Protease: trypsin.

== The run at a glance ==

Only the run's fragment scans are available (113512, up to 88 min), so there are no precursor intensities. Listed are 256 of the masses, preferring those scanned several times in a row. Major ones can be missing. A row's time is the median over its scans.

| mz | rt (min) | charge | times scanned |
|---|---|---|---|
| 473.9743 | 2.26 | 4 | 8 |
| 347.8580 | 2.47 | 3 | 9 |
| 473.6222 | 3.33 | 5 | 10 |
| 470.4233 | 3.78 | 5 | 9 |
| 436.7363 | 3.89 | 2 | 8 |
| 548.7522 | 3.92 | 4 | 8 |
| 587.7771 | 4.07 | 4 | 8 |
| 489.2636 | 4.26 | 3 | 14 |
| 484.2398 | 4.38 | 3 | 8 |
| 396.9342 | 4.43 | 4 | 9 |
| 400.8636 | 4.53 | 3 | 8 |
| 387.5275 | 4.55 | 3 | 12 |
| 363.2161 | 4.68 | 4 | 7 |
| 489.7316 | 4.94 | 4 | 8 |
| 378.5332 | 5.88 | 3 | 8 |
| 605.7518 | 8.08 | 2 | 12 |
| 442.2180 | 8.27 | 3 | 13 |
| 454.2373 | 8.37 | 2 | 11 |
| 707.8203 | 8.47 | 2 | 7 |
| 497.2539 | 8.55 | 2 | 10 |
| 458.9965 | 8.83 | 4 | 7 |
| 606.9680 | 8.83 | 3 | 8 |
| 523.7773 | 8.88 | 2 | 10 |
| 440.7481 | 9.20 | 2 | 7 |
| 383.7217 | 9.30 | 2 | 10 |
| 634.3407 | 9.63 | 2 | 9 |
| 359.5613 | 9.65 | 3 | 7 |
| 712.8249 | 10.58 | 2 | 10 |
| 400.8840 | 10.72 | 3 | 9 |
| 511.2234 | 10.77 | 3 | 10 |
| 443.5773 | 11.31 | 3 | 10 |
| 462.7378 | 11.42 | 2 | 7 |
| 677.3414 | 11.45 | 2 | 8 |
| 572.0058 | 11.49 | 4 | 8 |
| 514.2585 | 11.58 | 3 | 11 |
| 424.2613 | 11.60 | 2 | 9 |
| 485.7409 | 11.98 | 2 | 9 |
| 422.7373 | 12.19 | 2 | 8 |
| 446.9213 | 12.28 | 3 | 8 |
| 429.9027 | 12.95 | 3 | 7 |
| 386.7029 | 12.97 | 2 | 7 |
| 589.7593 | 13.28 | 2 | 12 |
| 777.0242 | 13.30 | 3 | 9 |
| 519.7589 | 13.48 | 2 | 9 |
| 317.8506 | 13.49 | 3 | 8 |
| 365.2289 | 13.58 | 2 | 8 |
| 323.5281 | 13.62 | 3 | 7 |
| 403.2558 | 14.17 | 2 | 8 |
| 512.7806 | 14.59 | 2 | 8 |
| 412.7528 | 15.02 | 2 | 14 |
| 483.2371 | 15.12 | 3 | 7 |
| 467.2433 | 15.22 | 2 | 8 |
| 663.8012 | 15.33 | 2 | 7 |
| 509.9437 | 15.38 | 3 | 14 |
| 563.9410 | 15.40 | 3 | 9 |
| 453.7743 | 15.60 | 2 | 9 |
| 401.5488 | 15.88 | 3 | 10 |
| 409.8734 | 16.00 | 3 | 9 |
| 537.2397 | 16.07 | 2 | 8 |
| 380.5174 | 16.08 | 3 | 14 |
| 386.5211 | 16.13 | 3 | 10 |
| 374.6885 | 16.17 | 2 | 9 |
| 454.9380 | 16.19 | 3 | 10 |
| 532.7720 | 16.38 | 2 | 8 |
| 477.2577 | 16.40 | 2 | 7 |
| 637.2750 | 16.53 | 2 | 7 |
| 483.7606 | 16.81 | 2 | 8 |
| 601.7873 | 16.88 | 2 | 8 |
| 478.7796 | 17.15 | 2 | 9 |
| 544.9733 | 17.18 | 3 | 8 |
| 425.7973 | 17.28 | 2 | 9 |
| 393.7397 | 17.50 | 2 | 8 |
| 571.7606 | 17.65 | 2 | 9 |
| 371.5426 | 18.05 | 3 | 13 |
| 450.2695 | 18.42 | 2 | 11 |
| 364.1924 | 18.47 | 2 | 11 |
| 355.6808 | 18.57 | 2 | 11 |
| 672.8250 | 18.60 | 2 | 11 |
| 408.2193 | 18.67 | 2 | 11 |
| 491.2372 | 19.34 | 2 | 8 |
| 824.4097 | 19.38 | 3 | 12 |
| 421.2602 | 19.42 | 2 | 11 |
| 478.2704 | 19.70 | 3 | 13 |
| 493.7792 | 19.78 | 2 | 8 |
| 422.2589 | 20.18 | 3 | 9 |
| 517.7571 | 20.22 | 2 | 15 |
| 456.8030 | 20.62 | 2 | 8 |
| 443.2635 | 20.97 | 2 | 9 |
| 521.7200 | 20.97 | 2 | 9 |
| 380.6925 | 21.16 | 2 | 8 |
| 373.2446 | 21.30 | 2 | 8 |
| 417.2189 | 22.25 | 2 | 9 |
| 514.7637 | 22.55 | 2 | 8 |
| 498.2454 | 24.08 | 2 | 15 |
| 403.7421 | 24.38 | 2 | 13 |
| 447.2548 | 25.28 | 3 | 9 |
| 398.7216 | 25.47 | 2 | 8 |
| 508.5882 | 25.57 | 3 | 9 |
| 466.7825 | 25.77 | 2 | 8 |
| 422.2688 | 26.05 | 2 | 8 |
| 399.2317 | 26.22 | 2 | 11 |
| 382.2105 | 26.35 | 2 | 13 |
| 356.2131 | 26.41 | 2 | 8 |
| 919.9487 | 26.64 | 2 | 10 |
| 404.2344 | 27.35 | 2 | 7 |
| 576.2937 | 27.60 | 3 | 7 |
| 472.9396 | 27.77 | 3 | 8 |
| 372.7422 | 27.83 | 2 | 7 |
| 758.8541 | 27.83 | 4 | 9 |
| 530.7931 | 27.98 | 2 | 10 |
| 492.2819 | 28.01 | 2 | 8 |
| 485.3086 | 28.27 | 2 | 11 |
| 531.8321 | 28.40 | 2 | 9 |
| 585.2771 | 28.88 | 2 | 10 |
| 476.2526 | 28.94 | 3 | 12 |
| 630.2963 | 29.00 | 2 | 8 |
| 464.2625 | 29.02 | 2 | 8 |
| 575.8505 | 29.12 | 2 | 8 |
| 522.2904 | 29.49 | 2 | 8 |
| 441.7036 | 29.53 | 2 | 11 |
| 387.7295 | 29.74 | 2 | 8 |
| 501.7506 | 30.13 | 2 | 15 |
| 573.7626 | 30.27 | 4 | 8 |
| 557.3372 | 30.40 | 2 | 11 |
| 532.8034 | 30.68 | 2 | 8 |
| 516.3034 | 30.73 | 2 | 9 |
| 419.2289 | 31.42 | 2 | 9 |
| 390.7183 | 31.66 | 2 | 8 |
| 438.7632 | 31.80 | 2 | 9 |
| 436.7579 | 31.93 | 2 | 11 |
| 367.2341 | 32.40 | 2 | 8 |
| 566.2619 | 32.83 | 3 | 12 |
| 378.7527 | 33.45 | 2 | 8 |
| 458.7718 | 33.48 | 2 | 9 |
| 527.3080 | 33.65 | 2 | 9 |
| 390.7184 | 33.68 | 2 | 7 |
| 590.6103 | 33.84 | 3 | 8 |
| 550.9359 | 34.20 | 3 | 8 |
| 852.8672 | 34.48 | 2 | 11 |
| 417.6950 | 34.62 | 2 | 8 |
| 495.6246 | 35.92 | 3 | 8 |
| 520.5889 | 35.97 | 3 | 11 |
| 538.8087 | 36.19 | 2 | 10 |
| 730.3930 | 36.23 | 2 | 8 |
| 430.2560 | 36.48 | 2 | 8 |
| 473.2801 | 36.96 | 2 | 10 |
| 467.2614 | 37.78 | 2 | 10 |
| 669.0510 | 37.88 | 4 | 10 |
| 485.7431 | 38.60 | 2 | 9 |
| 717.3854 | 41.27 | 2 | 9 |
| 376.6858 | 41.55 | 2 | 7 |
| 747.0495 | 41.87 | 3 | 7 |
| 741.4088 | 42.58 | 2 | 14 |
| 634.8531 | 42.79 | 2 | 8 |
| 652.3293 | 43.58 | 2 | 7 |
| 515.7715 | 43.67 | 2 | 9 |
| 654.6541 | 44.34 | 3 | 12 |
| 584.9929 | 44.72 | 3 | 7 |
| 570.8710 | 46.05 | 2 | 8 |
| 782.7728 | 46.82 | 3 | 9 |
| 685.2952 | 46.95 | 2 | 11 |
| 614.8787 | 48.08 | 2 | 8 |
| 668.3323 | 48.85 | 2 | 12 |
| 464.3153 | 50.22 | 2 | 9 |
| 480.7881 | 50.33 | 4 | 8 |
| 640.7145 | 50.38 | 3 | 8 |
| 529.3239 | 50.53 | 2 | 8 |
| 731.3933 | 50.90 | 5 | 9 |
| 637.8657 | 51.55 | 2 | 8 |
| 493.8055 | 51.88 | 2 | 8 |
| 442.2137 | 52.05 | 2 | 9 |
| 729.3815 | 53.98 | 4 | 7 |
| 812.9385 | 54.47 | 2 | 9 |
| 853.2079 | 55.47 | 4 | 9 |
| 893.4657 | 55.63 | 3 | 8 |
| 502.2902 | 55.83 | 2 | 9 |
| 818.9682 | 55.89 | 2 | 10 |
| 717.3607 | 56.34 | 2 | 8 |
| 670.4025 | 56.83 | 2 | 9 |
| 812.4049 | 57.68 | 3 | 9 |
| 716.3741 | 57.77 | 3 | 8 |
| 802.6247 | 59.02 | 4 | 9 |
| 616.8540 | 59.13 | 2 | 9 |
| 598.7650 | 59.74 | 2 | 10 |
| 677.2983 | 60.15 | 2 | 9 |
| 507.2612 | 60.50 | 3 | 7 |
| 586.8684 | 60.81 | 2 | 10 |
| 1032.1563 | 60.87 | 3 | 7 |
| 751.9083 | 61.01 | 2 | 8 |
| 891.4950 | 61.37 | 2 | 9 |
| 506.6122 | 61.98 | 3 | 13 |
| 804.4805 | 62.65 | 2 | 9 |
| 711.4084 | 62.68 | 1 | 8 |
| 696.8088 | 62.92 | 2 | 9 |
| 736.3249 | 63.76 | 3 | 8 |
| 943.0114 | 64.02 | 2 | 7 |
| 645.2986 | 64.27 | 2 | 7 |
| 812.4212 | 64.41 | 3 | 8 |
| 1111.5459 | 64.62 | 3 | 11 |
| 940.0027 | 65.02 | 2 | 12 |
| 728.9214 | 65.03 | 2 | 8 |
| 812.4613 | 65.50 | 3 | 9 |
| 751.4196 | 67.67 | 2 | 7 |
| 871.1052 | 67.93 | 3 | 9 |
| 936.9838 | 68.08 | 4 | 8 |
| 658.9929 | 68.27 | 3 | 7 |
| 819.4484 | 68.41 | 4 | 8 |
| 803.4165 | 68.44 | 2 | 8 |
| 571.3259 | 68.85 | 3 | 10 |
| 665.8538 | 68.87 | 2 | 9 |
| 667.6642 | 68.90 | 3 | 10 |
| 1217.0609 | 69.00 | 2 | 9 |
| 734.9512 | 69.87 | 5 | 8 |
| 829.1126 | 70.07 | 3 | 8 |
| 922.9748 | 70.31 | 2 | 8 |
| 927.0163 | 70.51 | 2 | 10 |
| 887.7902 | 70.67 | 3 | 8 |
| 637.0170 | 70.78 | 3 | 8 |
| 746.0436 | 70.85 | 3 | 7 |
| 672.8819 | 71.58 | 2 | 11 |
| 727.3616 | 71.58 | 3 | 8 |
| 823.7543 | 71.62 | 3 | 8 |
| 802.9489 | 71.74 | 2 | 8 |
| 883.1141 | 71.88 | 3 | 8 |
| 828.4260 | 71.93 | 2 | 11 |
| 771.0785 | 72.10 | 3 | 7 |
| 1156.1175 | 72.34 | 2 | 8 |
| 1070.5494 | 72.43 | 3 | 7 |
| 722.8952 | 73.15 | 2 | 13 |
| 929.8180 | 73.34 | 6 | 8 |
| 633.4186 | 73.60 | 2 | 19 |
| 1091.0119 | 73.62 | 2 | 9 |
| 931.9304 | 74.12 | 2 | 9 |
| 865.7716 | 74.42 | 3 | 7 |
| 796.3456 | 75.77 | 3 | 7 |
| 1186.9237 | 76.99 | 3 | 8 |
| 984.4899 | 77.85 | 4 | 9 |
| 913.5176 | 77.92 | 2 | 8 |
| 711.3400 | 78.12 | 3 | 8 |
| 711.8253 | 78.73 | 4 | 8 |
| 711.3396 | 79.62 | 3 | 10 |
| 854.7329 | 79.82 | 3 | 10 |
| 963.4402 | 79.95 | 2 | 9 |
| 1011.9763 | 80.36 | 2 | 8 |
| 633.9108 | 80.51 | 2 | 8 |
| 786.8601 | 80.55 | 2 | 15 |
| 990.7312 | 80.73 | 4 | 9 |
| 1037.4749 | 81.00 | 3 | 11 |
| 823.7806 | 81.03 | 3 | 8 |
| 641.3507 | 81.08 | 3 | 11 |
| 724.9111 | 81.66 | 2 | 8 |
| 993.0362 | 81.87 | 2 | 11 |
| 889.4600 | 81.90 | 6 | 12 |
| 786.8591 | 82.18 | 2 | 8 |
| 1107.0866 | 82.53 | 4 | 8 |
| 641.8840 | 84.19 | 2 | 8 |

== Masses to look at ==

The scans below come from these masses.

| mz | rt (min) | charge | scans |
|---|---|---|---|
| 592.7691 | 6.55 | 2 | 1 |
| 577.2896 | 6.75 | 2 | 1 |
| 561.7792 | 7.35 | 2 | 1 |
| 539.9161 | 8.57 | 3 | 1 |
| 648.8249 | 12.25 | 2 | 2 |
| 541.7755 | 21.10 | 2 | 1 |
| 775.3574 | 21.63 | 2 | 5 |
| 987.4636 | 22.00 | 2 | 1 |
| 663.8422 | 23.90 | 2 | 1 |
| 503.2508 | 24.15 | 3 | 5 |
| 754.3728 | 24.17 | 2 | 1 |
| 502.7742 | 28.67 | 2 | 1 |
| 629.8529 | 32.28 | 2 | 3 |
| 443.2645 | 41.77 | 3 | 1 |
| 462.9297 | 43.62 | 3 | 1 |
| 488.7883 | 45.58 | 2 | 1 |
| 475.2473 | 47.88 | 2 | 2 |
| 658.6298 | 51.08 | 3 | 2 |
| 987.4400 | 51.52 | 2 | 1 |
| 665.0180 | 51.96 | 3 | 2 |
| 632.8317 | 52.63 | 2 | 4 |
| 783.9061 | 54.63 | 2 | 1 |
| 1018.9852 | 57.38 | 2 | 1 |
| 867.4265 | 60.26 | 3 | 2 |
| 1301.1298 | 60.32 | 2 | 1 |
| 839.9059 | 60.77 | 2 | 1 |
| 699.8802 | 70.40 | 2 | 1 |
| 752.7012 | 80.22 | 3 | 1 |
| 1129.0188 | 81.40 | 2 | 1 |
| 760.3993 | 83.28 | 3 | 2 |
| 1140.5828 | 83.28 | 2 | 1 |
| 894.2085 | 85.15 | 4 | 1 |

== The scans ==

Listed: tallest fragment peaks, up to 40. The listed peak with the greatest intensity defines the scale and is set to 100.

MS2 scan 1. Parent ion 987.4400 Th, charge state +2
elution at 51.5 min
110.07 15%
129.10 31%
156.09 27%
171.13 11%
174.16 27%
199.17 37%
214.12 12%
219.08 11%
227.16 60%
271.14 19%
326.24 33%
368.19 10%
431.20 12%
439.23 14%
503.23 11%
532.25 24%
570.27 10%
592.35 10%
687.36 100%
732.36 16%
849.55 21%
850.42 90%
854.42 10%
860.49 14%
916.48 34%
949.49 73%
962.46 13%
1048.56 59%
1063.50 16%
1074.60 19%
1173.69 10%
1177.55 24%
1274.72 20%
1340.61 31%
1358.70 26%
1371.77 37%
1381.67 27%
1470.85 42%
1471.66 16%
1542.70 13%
Candidate: GGVAM[Oxidation]AMYNTTESITGFAH
Reliability: near certain
Ion assignments:
  431.20 y4
  532.25 y5
  732.36 y7
  962.46 y9
  1063.50 y10
  1177.55 y11
  1340.61 y12
  1471.66 y13
  1542.70 y14
  214.12 b3
  503.23 b6
  368.19 b5-CH4SO
  439.23 b6-CH4SO
  570.27 b7-CH4SO
  110.07 immonium H

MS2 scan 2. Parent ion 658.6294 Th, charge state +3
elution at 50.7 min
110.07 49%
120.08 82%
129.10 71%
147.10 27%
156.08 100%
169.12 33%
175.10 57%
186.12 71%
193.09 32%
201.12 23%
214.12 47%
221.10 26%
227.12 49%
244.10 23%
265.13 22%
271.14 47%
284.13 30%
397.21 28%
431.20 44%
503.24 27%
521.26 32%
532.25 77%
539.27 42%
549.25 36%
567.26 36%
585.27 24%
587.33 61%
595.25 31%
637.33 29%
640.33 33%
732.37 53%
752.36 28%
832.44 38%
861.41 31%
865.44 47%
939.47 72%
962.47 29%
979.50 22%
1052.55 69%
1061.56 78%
The same neutral mass as scan 1, in a different charge state. Recurring here: scan 1's b3, b6, y4, y5, y7 and y9.
Candidate: GGVAM[Oxidation]AMYNTTESITGFAH
Reliability: likely
Lower-ranked matches: GGVAMAM[Oxidation]YNTTESITGFAH (long shot)
The doubt is over which residue is modified.
Ion assignments for the first candidate:
  156.08 y1
  431.20 y4
  532.25 y5
  732.37 y7
  861.41 y8
  962.47 y9
  214.12 b3
  503.24 b6
  186.12 a3
  110.07 immonium H
  120.08 immonium F

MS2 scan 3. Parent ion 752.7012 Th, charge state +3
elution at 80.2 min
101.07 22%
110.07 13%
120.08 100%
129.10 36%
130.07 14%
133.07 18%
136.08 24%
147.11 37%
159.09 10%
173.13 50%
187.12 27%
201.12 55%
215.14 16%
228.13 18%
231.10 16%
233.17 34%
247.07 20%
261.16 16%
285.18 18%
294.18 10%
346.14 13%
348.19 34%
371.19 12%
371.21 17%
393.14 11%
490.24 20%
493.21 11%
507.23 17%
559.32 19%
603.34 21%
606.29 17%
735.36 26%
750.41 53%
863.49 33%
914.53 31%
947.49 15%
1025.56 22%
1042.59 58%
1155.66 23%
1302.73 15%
Candidate: MDVFNALSSQDNALFLDDLK
Reliability: very likely
Ion assignments:
  490.24 y4
  603.34 y5
  750.41 y6
  863.49 y7
  247.07 b2
  346.14 b3
  493.21 b4
  101.07 immonium Q
  120.08 immonium F

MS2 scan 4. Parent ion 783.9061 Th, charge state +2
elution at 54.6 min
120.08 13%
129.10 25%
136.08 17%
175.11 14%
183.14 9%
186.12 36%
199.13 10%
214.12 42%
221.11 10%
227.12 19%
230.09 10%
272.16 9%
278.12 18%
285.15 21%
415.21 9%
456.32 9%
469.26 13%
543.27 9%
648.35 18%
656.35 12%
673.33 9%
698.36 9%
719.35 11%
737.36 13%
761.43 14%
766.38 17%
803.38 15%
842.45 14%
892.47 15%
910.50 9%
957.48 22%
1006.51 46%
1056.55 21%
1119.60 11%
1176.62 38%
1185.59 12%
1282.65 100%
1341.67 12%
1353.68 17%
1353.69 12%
Candidate: NVAPEVDSVLQHMK
Reliability: very likely
Ion assignments:
  415.21 y3
  543.27 y4
  656.35 y5
  842.45 y7
  957.48 y8
  1056.55 y9
  1185.59 y10
  1282.65 y11
  1353.68 y12
  214.12 b2
  285.15 b3
  1006.51 b10-H2O
  186.12 a2

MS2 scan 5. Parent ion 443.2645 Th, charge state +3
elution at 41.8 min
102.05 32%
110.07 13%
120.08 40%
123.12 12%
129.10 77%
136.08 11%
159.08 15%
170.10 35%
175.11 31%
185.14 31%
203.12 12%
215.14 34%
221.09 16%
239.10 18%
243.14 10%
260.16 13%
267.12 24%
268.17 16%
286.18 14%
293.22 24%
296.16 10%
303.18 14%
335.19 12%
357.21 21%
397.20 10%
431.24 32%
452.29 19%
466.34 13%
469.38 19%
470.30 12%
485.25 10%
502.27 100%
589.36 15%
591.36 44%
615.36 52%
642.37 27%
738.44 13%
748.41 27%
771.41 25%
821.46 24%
Candidate: IATIALEIAQQR picked at isotope +1
Reliability: near certain
Ion assignments:
  303.18 y2
  431.24 y3
  502.27 y4
  615.36 y5
  286.18 b3
  470.30 b5
  485.25 y4-NH3
  452.29 b5-H2O
  357.21 internal ATIA
  102.05 immonium E

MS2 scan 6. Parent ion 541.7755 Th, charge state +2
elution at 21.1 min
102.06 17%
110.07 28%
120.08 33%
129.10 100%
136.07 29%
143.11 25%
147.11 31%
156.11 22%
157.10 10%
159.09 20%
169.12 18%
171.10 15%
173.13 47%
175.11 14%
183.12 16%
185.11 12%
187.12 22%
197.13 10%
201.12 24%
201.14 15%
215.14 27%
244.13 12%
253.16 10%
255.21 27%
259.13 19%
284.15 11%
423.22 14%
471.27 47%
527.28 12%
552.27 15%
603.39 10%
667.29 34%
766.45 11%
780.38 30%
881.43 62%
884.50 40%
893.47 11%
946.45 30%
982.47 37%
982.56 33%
Candidate: VTTLDEFEK picked at isotope +1
Reliability: near certain
Ion assignments:
  423.22 y3
  552.27 y4
  667.29 y5
  780.38 y6
  881.43 y7
  982.47 y8
  120.08 immonium F

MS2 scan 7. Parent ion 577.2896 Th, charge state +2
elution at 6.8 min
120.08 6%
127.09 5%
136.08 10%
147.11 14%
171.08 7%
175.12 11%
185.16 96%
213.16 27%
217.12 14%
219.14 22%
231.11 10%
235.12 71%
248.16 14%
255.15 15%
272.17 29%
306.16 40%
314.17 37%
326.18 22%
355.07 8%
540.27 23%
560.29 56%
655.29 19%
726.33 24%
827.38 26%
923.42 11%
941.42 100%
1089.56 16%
Candidate: IVNTADYETK
Reliability: near certain
Ion assignments:
  248.16 y2
  540.27 y4
  655.29 y5
  726.33 y6
  827.38 y7
  941.42 y8
  213.16 b2
  923.42 y8-H2O
  185.16 a2
  136.08 immonium Y

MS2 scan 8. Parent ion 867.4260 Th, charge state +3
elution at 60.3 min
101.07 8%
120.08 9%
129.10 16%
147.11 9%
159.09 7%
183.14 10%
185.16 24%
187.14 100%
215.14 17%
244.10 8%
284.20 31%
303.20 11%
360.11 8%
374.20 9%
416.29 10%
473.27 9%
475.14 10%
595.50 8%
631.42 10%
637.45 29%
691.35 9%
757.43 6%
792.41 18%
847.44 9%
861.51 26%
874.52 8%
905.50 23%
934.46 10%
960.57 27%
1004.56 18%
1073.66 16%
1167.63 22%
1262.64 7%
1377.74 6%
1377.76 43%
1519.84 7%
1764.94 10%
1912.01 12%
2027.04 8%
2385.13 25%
Candidate: TLDDEDFAFDDDKIVSTASVLGVK
Reliability: very likely
Ion assignments:
  147.11 y1
  303.20 y3
  416.29 y4
  861.51 y9
  960.57 y10
  1073.66 y11
  1764.94 y17
  1912.01 y18
  2027.04 y19
  215.14 b2
  187.14 a2
  120.08 immonium F

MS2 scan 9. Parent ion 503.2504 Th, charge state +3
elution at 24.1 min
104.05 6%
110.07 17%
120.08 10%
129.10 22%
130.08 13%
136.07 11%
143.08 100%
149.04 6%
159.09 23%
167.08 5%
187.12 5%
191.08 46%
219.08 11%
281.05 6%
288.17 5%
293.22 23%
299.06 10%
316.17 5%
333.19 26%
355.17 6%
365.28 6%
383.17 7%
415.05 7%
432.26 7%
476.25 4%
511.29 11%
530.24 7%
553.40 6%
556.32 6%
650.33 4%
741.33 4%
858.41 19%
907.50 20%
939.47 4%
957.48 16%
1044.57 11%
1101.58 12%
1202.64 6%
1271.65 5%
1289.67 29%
Candidate: SMSTGHFTQVVWK
Reliability: near certain
Ion assignments:
  333.19 y2
  432.26 y3
  907.50 y7
  1044.57 y8
  1101.58 y9
  1202.64 y10
  1289.67 y11
  316.17 y2-NH3
  1271.65 y11-H2O
  191.08 a2
  383.17 internal STGH
  104.05 immonium M
  110.07 immonium H
  120.08 immonium F
  159.09 immonium W

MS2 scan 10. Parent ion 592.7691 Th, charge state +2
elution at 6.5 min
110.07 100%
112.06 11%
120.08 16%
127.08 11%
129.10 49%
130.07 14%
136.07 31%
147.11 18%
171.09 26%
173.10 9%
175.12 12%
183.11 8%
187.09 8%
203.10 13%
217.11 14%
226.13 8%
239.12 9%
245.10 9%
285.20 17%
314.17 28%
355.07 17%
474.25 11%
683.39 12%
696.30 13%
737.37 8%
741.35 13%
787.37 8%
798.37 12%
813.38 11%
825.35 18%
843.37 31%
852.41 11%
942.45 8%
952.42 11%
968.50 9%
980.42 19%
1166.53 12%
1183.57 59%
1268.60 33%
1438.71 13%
Candidate: HTEQAEFHVS
Reliability: toss-up
Ion assignments:
  239.12 b2
  696.30 b6
  843.37 b7
  980.42 b8
  825.35 b7-H2O
  952.42 a8
  110.07 immonium H
  120.08 immonium F

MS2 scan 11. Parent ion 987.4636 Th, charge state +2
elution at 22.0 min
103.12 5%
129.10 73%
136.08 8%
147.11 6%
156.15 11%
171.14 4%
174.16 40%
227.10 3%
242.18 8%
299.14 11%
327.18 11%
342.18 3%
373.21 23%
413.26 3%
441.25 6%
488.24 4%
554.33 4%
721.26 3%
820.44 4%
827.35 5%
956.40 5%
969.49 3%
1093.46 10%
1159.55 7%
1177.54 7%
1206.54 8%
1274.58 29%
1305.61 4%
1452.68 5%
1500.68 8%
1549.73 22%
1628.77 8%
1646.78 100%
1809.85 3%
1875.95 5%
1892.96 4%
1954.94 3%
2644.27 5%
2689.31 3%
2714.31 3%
Candidate: YYPPFVLHESHDDPEK picked at isotope +1
Reliability: near certain
Ion assignments:
  147.11 y1
  373.21 y3
  488.24 y4
  827.35 y7
  956.40 y8
  1093.46 y9
  1206.54 y10
  1305.61 y11
  1452.68 y12
  1549.73 y13
  1646.78 y14
  1809.85 y15
  129.10 y1-H2O
  1628.77 y14-H2O
  299.14 a2
  227.10 internal PE
  441.25 internal PPFV
  554.33 internal PPFVL
  136.08 immonium Y

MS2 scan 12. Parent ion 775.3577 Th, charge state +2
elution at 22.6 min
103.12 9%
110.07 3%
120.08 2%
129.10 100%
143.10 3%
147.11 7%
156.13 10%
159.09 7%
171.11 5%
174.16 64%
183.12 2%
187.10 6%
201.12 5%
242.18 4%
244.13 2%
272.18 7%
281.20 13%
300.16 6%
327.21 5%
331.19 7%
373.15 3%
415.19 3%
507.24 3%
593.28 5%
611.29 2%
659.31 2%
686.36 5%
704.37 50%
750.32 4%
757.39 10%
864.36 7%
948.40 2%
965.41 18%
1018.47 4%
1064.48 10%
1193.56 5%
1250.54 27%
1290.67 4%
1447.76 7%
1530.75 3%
Candidate: LWGEVTNNESMNR
Reliability: near certain
Ion assignments:
  507.24 y4
  750.32 y6
  864.36 y7
  965.41 y8
  1064.48 y9
  1250.54 y11
  272.18 a2
  373.15 internal WGE
  159.09 immonium W

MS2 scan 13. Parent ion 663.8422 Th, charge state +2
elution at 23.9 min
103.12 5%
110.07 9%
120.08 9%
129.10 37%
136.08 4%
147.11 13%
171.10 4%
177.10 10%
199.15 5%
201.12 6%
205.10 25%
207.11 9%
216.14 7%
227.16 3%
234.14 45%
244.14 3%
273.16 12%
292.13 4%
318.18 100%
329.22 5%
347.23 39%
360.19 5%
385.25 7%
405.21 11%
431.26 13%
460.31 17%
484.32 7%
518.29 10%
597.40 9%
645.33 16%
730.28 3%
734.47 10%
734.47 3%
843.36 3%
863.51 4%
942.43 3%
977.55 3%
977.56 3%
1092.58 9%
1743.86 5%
Candidate: SFDNEHLVLPR
Reliability: near certain
Ion assignments:
  385.25 y3
  484.32 y4
  597.40 y5
  734.47 y6
  863.51 y7
  977.55 y8
  1092.58 y9
  730.28 b6
  843.36 b7
  942.43 b8
  207.11 a2
  110.07 immonium H
  120.08 immonium F

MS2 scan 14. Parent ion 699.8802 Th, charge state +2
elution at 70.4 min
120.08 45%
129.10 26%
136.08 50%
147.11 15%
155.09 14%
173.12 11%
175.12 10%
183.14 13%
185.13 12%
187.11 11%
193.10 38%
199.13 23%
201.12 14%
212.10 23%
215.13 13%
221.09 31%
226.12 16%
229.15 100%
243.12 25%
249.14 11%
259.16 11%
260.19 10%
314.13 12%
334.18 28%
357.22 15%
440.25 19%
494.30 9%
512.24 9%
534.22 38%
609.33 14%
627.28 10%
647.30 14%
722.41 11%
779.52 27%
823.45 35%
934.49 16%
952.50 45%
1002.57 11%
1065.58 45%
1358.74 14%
Candidate: GYILETIDAYLK
Reliability: near certain
Ion assignments:
  147.11 y1
  494.30 y4
  609.33 y5
  722.41 y6
  823.45 y7
  952.50 y8
  1065.58 y9
  221.09 b2
  334.18 b3
  934.49 y8-H2O
  193.10 a2
  136.08 immonium Y

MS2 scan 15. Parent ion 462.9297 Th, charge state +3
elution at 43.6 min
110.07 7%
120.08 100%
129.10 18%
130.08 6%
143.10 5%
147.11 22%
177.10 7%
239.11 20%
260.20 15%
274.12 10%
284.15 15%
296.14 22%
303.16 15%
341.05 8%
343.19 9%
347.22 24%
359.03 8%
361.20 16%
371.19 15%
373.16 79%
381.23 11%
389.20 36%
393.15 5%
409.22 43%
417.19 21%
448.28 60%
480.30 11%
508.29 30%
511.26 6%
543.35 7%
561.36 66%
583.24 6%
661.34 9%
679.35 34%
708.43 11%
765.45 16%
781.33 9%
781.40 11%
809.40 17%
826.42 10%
Candidate: THGLVNGFLTSLK
Reliability: near certain
Ion assignments:
  147.11 y1
  260.20 y2
  448.28 y4
  561.36 y5
  708.43 y6
  765.45 y7
  239.11 b2
  296.14 b3
  409.22 b4
  508.29 b5
  679.35 b7
  826.42 b8
  129.10 y1-H2O
  130.08 y1-NH3
  543.35 y5-H2O
  303.16 b6-NH3^2
  661.34 b7-H2O
  809.40 b8-NH3
  381.23 a4
  480.30 a5
  110.07 immonium H
  120.08 immonium F

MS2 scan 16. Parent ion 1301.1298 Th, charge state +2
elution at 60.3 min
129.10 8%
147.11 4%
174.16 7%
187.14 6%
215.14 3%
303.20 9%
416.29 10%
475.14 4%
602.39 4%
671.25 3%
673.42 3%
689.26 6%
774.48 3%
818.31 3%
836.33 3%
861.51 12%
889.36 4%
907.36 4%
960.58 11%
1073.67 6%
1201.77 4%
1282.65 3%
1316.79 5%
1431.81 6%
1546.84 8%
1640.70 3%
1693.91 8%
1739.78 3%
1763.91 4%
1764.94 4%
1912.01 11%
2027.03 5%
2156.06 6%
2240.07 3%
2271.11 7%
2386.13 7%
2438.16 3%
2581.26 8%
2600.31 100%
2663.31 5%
Candidate: TLDDEDFAFDDDKIVSTASVLGVK picked at isotope +1
Reliability: near certain
Ion assignments:
  147.11 y1
  303.20 y3
  416.29 y4
  602.39 y6
  673.42 y7
  774.48 y8
  861.51 y9
  960.58 y10
  1073.67 y11
  1201.77 y12
  1316.79 y13
  1431.81 y14
  1546.84 y15
  1693.91 y16
  1764.94 y17
  1912.01 y18
  2027.03 y19
  2156.06 y20
  2271.11 y21
  2386.13 y22
  215.14 b2
  689.26 b6
  836.33 b7
  907.36 b8
  1640.70 b14
  1739.78 b15
  129.10 y1-H2O
  671.25 b6-H2O
  818.31 b7-H2O
  889.36 b8-H2O
  187.14 a2

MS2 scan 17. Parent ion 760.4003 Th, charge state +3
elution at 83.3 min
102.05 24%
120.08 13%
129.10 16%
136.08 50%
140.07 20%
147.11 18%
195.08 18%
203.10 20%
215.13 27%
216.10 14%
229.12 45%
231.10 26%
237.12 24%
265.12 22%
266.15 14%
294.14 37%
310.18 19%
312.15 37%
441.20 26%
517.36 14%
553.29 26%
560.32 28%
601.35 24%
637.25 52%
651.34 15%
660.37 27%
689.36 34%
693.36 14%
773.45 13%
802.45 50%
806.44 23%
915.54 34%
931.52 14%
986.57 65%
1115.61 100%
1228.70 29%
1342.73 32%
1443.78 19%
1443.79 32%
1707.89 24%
Candidate: ETVELTYTNIEAILEHIYK
Reliability: near certain
Ion assignments:
  147.11 y1
  310.18 y2
  560.32 y4
  689.36 y5
  802.45 y6
  915.54 y7
  986.57 y8
  1115.61 y9
  1228.70 y10
  1342.73 y11
  1443.79 y12
  1707.89 y14
  231.10 b2
  312.15 b3-H2O
  441.20 b4-H2O
  102.05 a1
  203.10 a2
  216.10 internal TN
  229.12 internal VE
  136.08 immonium Y

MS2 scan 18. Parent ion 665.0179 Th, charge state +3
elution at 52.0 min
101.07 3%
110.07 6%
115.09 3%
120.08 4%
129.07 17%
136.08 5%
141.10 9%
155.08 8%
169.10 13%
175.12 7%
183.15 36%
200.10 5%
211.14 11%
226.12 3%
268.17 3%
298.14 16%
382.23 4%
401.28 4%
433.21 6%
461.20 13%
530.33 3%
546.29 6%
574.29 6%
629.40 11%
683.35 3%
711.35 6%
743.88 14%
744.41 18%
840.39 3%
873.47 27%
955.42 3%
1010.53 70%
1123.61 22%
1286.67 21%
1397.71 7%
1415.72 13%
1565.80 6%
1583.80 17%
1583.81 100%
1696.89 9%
Candidate: AGAPLPAEYLHEDVELLR
Reliability: near certain
Ion assignments:
  175.12 y1
  401.28 y3
  530.33 y4
  629.40 y5
  873.47 y7
  1010.53 y8
  1123.61 y9
  1286.67 y10
  1415.72 y11
  743.88 y12^2
  1583.81 y13
  1696.89 y14
  200.10 b3
  1397.71 y11-H2O
  1565.80 y13-H2O
  101.07 a2
  141.10 internal AP-CO
  169.10 internal AP
  183.15 internal PL-CO
  211.14 internal PL
  226.12 internal GAP
  298.14 internal PAE
  461.20 internal PAEY
  574.29 internal PAEYL
  711.35 internal PAEYLH
  110.07 immonium H
  136.08 immonium Y

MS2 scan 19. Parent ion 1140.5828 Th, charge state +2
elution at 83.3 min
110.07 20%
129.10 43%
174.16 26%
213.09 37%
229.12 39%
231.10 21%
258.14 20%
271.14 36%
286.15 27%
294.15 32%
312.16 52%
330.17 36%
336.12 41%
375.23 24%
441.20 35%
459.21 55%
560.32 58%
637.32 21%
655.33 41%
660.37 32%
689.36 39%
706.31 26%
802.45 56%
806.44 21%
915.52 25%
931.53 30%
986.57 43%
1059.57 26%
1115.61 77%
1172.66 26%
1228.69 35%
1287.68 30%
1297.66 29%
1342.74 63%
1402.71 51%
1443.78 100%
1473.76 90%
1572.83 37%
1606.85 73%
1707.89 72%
Candidate: ETVELTYTNIEAILEHIYK picked at isotope +1
Reliability: very likely
Ion assignments:
  560.32 y4
  689.36 y5
  802.45 y6
  915.52 y7
  986.57 y8
  1115.61 y9
  1228.69 y10
  1342.74 y11
  1443.78 y12
  1606.85 y13
  1707.89 y14
  231.10 b2
  330.17 b3
  459.21 b4
  312.16 b3-H2O
  441.20 b4-H2O
  655.33 b6-H2O
  1572.83 b14-H2O
  229.12 internal VE
  110.07 immonium H

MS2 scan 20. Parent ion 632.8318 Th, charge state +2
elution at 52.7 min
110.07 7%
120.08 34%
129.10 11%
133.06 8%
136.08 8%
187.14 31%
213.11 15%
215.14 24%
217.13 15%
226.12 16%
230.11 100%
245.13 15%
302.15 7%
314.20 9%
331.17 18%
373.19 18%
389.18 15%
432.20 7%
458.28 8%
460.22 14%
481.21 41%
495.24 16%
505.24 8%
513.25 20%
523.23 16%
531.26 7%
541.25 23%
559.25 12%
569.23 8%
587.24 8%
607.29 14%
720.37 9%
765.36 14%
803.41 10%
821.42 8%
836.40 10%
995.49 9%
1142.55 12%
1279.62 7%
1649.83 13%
Candidate: TLPQYAFITPN
Reliability: near certain
Ion assignments:
  133.06 y1
  230.11 y2
  215.14 b2
  821.42 b7
  803.41 b7-H2O
  187.14 a2
  389.18 internal PQY
  460.22 internal PQYA
  607.29 internal PQYAF
  720.37 internal PQYAFI
  120.08 immonium F
  136.08 immonium Y

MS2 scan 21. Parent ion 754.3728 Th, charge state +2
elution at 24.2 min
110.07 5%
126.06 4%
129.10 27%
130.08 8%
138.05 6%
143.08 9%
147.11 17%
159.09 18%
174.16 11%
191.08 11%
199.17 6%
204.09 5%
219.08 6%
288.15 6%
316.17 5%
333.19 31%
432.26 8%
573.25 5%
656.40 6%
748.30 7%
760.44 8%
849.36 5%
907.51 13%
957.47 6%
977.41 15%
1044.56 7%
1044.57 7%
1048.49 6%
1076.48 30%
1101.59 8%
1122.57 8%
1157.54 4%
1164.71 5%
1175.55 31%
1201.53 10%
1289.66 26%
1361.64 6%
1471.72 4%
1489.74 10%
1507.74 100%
The same neutral mass as scan 9, in a different charge state and at about the same time. Shared peaks include that scan's y2, y3, y7, y8, y9 and y11.
Candidate: SMSTGHFTQVVWK
Reliability: near certain
Ion assignments:
  147.11 y1
  333.19 y2
  432.26 y3
  760.44 y6
  907.51 y7
  1044.56 y8
  1101.59 y9
  1289.66 y11
  219.08 b2
  748.30 b7
  849.36 b8
  977.41 b9
  1076.48 b10
  1175.55 b11
  1361.64 b12
  129.10 y1-H2O
  316.17 y2-NH3
  1157.54 b11-H2O
  191.08 a2
  1048.49 a10
  1507.74 prec
  110.07 immonium H
  159.09 immonium W

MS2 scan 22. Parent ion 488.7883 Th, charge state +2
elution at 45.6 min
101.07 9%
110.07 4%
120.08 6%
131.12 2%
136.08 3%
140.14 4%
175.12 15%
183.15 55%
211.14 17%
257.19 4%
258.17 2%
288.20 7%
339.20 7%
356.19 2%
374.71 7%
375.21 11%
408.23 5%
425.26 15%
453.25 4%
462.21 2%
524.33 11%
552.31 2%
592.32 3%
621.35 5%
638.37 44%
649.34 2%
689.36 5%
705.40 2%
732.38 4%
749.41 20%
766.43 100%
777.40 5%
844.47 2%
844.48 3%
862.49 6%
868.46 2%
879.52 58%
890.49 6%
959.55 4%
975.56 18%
Candidate: PLQNVHIR
Reliability: near certain
Ion assignments:
  175.12 y1
  288.20 y2
  425.26 y3
  524.33 y4
  638.37 y5
  766.43 y6
  879.52 y7
  211.14 b2
  339.20 b3
  453.25 b4
  552.31 b5
  408.23 y3-NH3
  621.35 y5-NH3
  749.41 y6-NH3
  375.21 y6-NH3^2
  862.49 y7-NH3
  183.15 a2
  356.19 internal LQN
  101.07 immonium Q
  110.07 immonium H

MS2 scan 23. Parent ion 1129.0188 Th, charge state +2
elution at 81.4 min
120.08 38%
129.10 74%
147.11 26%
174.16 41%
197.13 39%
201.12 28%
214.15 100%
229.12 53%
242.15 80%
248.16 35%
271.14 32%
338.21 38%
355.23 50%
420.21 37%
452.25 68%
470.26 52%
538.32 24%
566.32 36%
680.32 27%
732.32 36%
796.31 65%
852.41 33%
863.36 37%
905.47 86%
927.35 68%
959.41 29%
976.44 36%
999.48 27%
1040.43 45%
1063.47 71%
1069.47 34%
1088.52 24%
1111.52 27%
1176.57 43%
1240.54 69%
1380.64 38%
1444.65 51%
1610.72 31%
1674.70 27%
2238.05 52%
Candidate: QLLDIDDGFLSLMNM[Oxidation]DGDTK
Reliability: near certain
Ion assignments:
  147.11 y1
  248.16 y2
  420.21 y4
  796.31 y7
  927.35 y8
  1040.43 y9
  1240.54 y11
  1444.65 y13
  1674.70 y15
  242.15 b2
  355.23 b3
  470.26 b4
  732.32 y7-CH4SO
  863.36 y8-CH4SO
  976.44 y9-CH4SO
  1063.47 y10-CH4SO
  1380.64 y13-CH4SO
  338.21 b3-NH3
  452.25 b4-H2O
  566.32 b5-NH3
  852.41 b8-H2O
  999.48 b9-H2O
  214.15 a2
  201.12 internal LS
  229.12 internal LD
  120.08 immonium F

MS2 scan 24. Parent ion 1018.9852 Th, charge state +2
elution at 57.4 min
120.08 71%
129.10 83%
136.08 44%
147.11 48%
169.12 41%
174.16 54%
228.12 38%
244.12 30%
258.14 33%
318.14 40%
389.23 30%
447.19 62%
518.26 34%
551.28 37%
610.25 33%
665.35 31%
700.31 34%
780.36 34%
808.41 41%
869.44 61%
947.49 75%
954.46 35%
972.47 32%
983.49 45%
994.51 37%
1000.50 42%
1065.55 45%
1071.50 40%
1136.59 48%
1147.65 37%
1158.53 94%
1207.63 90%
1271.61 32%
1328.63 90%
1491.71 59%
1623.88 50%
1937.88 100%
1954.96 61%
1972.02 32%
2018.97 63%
Candidate: VPGYEYGISSDGFFELEK
Reliability: very likely
Ion assignments:
  665.35 y5
  869.44 y7
  1071.50 y9
  1158.53 y10
  1271.61 y11
  1328.63 y12
  1491.71 y13
  1937.88 y17
  129.10 y1-H2O
  447.19 internal PGYE
  610.25 internal PGYEY
  120.08 immonium F
  136.08 immonium Y

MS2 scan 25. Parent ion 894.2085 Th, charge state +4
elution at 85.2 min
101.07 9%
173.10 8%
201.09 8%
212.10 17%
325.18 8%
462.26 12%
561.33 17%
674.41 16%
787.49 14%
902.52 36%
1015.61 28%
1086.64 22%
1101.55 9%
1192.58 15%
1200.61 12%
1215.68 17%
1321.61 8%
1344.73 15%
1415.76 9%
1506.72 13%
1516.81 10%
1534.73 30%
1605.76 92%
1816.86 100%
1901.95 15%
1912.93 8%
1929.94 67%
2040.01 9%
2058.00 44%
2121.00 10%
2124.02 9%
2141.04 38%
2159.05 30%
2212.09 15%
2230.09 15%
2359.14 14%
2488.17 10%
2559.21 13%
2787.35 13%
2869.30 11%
Candidate: KRYGSSAGNVGDEGGVAPNIQTAEEALDLIVDSIK
Reliability: near certain
Ion assignments:
  462.26 y4
  561.33 y5
  674.41 y6
  787.49 y7
  902.52 y8
  1015.61 y9
  1086.64 y10
  1215.68 y11
  1344.73 y12
  1415.76 y13
  1516.81 y14
  1192.58 b12
  1321.61 b13
  1534.73 b16
  1605.76 b17
  1816.86 b19
  1929.94 b20
  2058.00 b21
  2159.05 b22
  2230.09 b23
  2359.14 b24
  2488.17 b25
  2559.21 b26
  1912.93 b20-NH3
  2141.04 b22-H2O
  2212.09 b23-H2O
  1506.72 a16
  1901.95 a20
  212.10 internal PN

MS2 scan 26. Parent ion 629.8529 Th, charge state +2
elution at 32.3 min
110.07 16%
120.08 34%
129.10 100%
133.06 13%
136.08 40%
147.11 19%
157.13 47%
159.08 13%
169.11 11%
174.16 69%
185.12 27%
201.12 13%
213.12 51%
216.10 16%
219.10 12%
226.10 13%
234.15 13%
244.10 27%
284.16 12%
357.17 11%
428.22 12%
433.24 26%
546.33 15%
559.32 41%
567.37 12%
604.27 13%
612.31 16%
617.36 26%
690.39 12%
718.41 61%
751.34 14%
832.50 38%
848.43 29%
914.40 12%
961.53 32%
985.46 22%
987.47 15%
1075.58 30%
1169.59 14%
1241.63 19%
Candidate: ALNELTAIAQSK
Reliability: near certain
Ion assignments:
  234.15 y2
  433.24 y4
  546.33 y5
  617.36 y6
  718.41 y7
  428.22 b4
  129.10 y1-H2O
  157.13 a2

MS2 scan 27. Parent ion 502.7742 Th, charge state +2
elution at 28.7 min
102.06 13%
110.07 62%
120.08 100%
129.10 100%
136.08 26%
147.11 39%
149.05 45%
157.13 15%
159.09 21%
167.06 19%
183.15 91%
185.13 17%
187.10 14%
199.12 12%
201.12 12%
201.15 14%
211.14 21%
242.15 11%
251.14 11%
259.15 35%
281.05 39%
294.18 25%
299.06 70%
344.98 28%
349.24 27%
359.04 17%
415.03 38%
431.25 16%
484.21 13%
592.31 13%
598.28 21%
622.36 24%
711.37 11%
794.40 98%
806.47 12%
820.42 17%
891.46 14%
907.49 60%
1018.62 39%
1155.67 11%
Candidate: PLGDTNIFK
Reliability: very likely
Ion assignments:
  147.11 y1
  294.18 y2
  622.36 y5
  794.40 y7
  907.49 y8
  211.14 b2
  598.28 b6
  711.37 b7
  129.10 y1-H2O
  183.15 a2
  120.08 immonium F

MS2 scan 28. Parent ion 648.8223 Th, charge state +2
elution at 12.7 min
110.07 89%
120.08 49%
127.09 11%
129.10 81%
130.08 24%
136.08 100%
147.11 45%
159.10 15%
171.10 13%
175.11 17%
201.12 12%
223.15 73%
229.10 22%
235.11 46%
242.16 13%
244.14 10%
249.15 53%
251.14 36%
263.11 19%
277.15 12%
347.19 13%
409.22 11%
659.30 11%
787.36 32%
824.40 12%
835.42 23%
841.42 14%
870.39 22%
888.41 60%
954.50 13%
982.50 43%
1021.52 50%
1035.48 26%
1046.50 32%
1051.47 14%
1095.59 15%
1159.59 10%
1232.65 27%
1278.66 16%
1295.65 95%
Candidate: HINFM[Oxidation]TQYVK
Reliability: near certain
Ion assignments:
  1046.50 y8
  1159.59 y9
  659.30 b5
  888.41 b7
  1051.47 b8
  982.50 y8-CH4SO
  1095.59 y9-CH4SO
  347.19 b3-H2O
  870.39 b7-H2O
  223.15 a2
  110.07 immonium H
  120.08 immonium F
  136.08 immonium Y

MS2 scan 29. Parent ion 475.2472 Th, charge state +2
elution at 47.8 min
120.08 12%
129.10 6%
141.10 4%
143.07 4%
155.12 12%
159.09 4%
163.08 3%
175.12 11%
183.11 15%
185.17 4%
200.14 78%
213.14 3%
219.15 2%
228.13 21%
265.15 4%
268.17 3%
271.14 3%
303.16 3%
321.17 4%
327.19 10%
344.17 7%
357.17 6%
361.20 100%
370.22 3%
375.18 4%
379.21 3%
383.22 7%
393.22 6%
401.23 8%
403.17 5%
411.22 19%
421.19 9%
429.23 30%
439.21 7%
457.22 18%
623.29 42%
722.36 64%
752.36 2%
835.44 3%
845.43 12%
Candidate: NLVFDWR
Reliability: near certain
Ion assignments:
  175.12 y1
  361.20 y2
  623.29 y4
  722.36 y5
  835.44 y6
  228.13 b2
  344.17 y2-NH3
  200.14 a2
  120.08 immonium F
  159.09 immonium W

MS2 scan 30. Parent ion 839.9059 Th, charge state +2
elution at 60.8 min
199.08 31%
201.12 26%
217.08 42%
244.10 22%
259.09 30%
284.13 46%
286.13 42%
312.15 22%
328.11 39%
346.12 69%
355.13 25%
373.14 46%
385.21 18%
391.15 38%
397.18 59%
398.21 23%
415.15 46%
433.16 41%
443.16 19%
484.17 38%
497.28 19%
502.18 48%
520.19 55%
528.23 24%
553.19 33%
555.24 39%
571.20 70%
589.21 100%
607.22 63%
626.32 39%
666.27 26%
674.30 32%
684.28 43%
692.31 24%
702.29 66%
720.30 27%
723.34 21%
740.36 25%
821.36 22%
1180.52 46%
Candidate: DLGVIPEEEWDTFK picked at isotope +1
Reliability: toss-up
Ion assignments:
  1180.52 y9
  385.21 b4
  201.12 a2

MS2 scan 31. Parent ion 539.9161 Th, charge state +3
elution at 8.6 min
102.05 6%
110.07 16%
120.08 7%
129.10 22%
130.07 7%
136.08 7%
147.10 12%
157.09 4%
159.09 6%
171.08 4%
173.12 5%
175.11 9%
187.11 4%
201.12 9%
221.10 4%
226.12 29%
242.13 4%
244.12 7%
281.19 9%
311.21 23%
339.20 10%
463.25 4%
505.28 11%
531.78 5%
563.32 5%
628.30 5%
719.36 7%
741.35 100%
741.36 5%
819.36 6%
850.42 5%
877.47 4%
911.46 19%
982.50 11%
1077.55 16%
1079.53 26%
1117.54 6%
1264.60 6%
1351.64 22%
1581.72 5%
Candidate: EHSFWSRPEDTAR
Reliability: toss-up
Ion assignments:
  1117.54 y9
  1264.60 y10
  1351.64 y11
  102.05 a1
  110.07 immonium H
  120.08 immonium F
  159.09 immonium W

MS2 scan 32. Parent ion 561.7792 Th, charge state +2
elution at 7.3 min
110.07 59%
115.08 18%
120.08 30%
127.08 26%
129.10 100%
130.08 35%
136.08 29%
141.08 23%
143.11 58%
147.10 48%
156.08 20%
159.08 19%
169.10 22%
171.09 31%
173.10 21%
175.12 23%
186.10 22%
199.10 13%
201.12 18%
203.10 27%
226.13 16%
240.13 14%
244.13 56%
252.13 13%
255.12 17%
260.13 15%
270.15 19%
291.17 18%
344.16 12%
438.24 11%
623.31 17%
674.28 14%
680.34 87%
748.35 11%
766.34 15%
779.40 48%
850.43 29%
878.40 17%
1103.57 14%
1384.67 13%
Candidate: GGASAVGGGAFSGK
Reliability: very likely
Ion assignments:
  291.17 y3
  623.31 y7
  680.34 y8
  779.40 y9
  344.16 b5

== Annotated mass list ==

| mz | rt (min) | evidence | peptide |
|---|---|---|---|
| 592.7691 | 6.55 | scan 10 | HTEQAEFHVS (uncertain) |
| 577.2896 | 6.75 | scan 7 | IVNTADYETK |
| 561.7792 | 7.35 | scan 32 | GGASAVGGGAFSGK |
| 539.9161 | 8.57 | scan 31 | EHSFWSRPEDTAR (uncertain) |
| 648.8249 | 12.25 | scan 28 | HINFM[Oxidation]TQYVK |
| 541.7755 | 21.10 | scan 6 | VTTLDEFEK picked at isotope +1 |
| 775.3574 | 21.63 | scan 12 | LWGEVTNNESMNR |
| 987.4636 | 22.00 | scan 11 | YYPPFVLHESHDDPEK picked at isotope +1 |
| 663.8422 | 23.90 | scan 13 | SFDNEHLVLPR |
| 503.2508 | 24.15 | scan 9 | SMSTGHFTQVVWK |
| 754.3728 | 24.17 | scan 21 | SMSTGHFTQVVWK |
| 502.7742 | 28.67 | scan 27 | PLGDTNIFK |
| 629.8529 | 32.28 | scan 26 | ALNELTAIAQSK |
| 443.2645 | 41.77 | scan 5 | IATIALEIAQQR picked at isotope +1 |
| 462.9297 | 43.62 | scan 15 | THGLVNGFLTSLK |
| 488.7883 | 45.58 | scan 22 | PLQNVHIR |
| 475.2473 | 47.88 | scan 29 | NLVFDWR |
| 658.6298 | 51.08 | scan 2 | GGVAM[Oxidation]AMYNTTESITGFAH (site uncertain) |
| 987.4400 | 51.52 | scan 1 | GGVAM[Oxidation]AMYNTTESITGFAH |
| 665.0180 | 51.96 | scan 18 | AGAPLPAEYLHEDVELLR |
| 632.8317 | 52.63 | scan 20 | TLPQYAFITPN |
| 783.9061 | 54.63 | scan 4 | NVAPEVDSVLQHMK |
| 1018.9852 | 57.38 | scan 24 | VPGYEYGISSDGFFELEK |
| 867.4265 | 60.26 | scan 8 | TLDDEDFAFDDDKIVSTASVLGVK |
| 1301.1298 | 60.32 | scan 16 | TLDDEDFAFDDDKIVSTASVLGVK picked at isotope +1 |
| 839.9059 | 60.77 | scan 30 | DLGVIPEEEWDTFK picked at isotope +1 (uncertain) |
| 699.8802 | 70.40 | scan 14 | GYILETIDAYLK |
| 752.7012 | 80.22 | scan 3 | MDVFNALSSQDNALFLDDLK |
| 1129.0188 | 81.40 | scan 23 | QLLDIDDGFLSLMNM[Oxidation]DGDTK |
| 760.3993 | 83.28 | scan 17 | ETVELTYTNIEAILEHIYK |
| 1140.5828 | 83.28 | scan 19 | ETVELTYTNIEAILEHIYK picked at isotope +1 |
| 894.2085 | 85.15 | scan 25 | KRYGSSAGNVGDEGGVAPNIQTAEEALDLIVDSIK |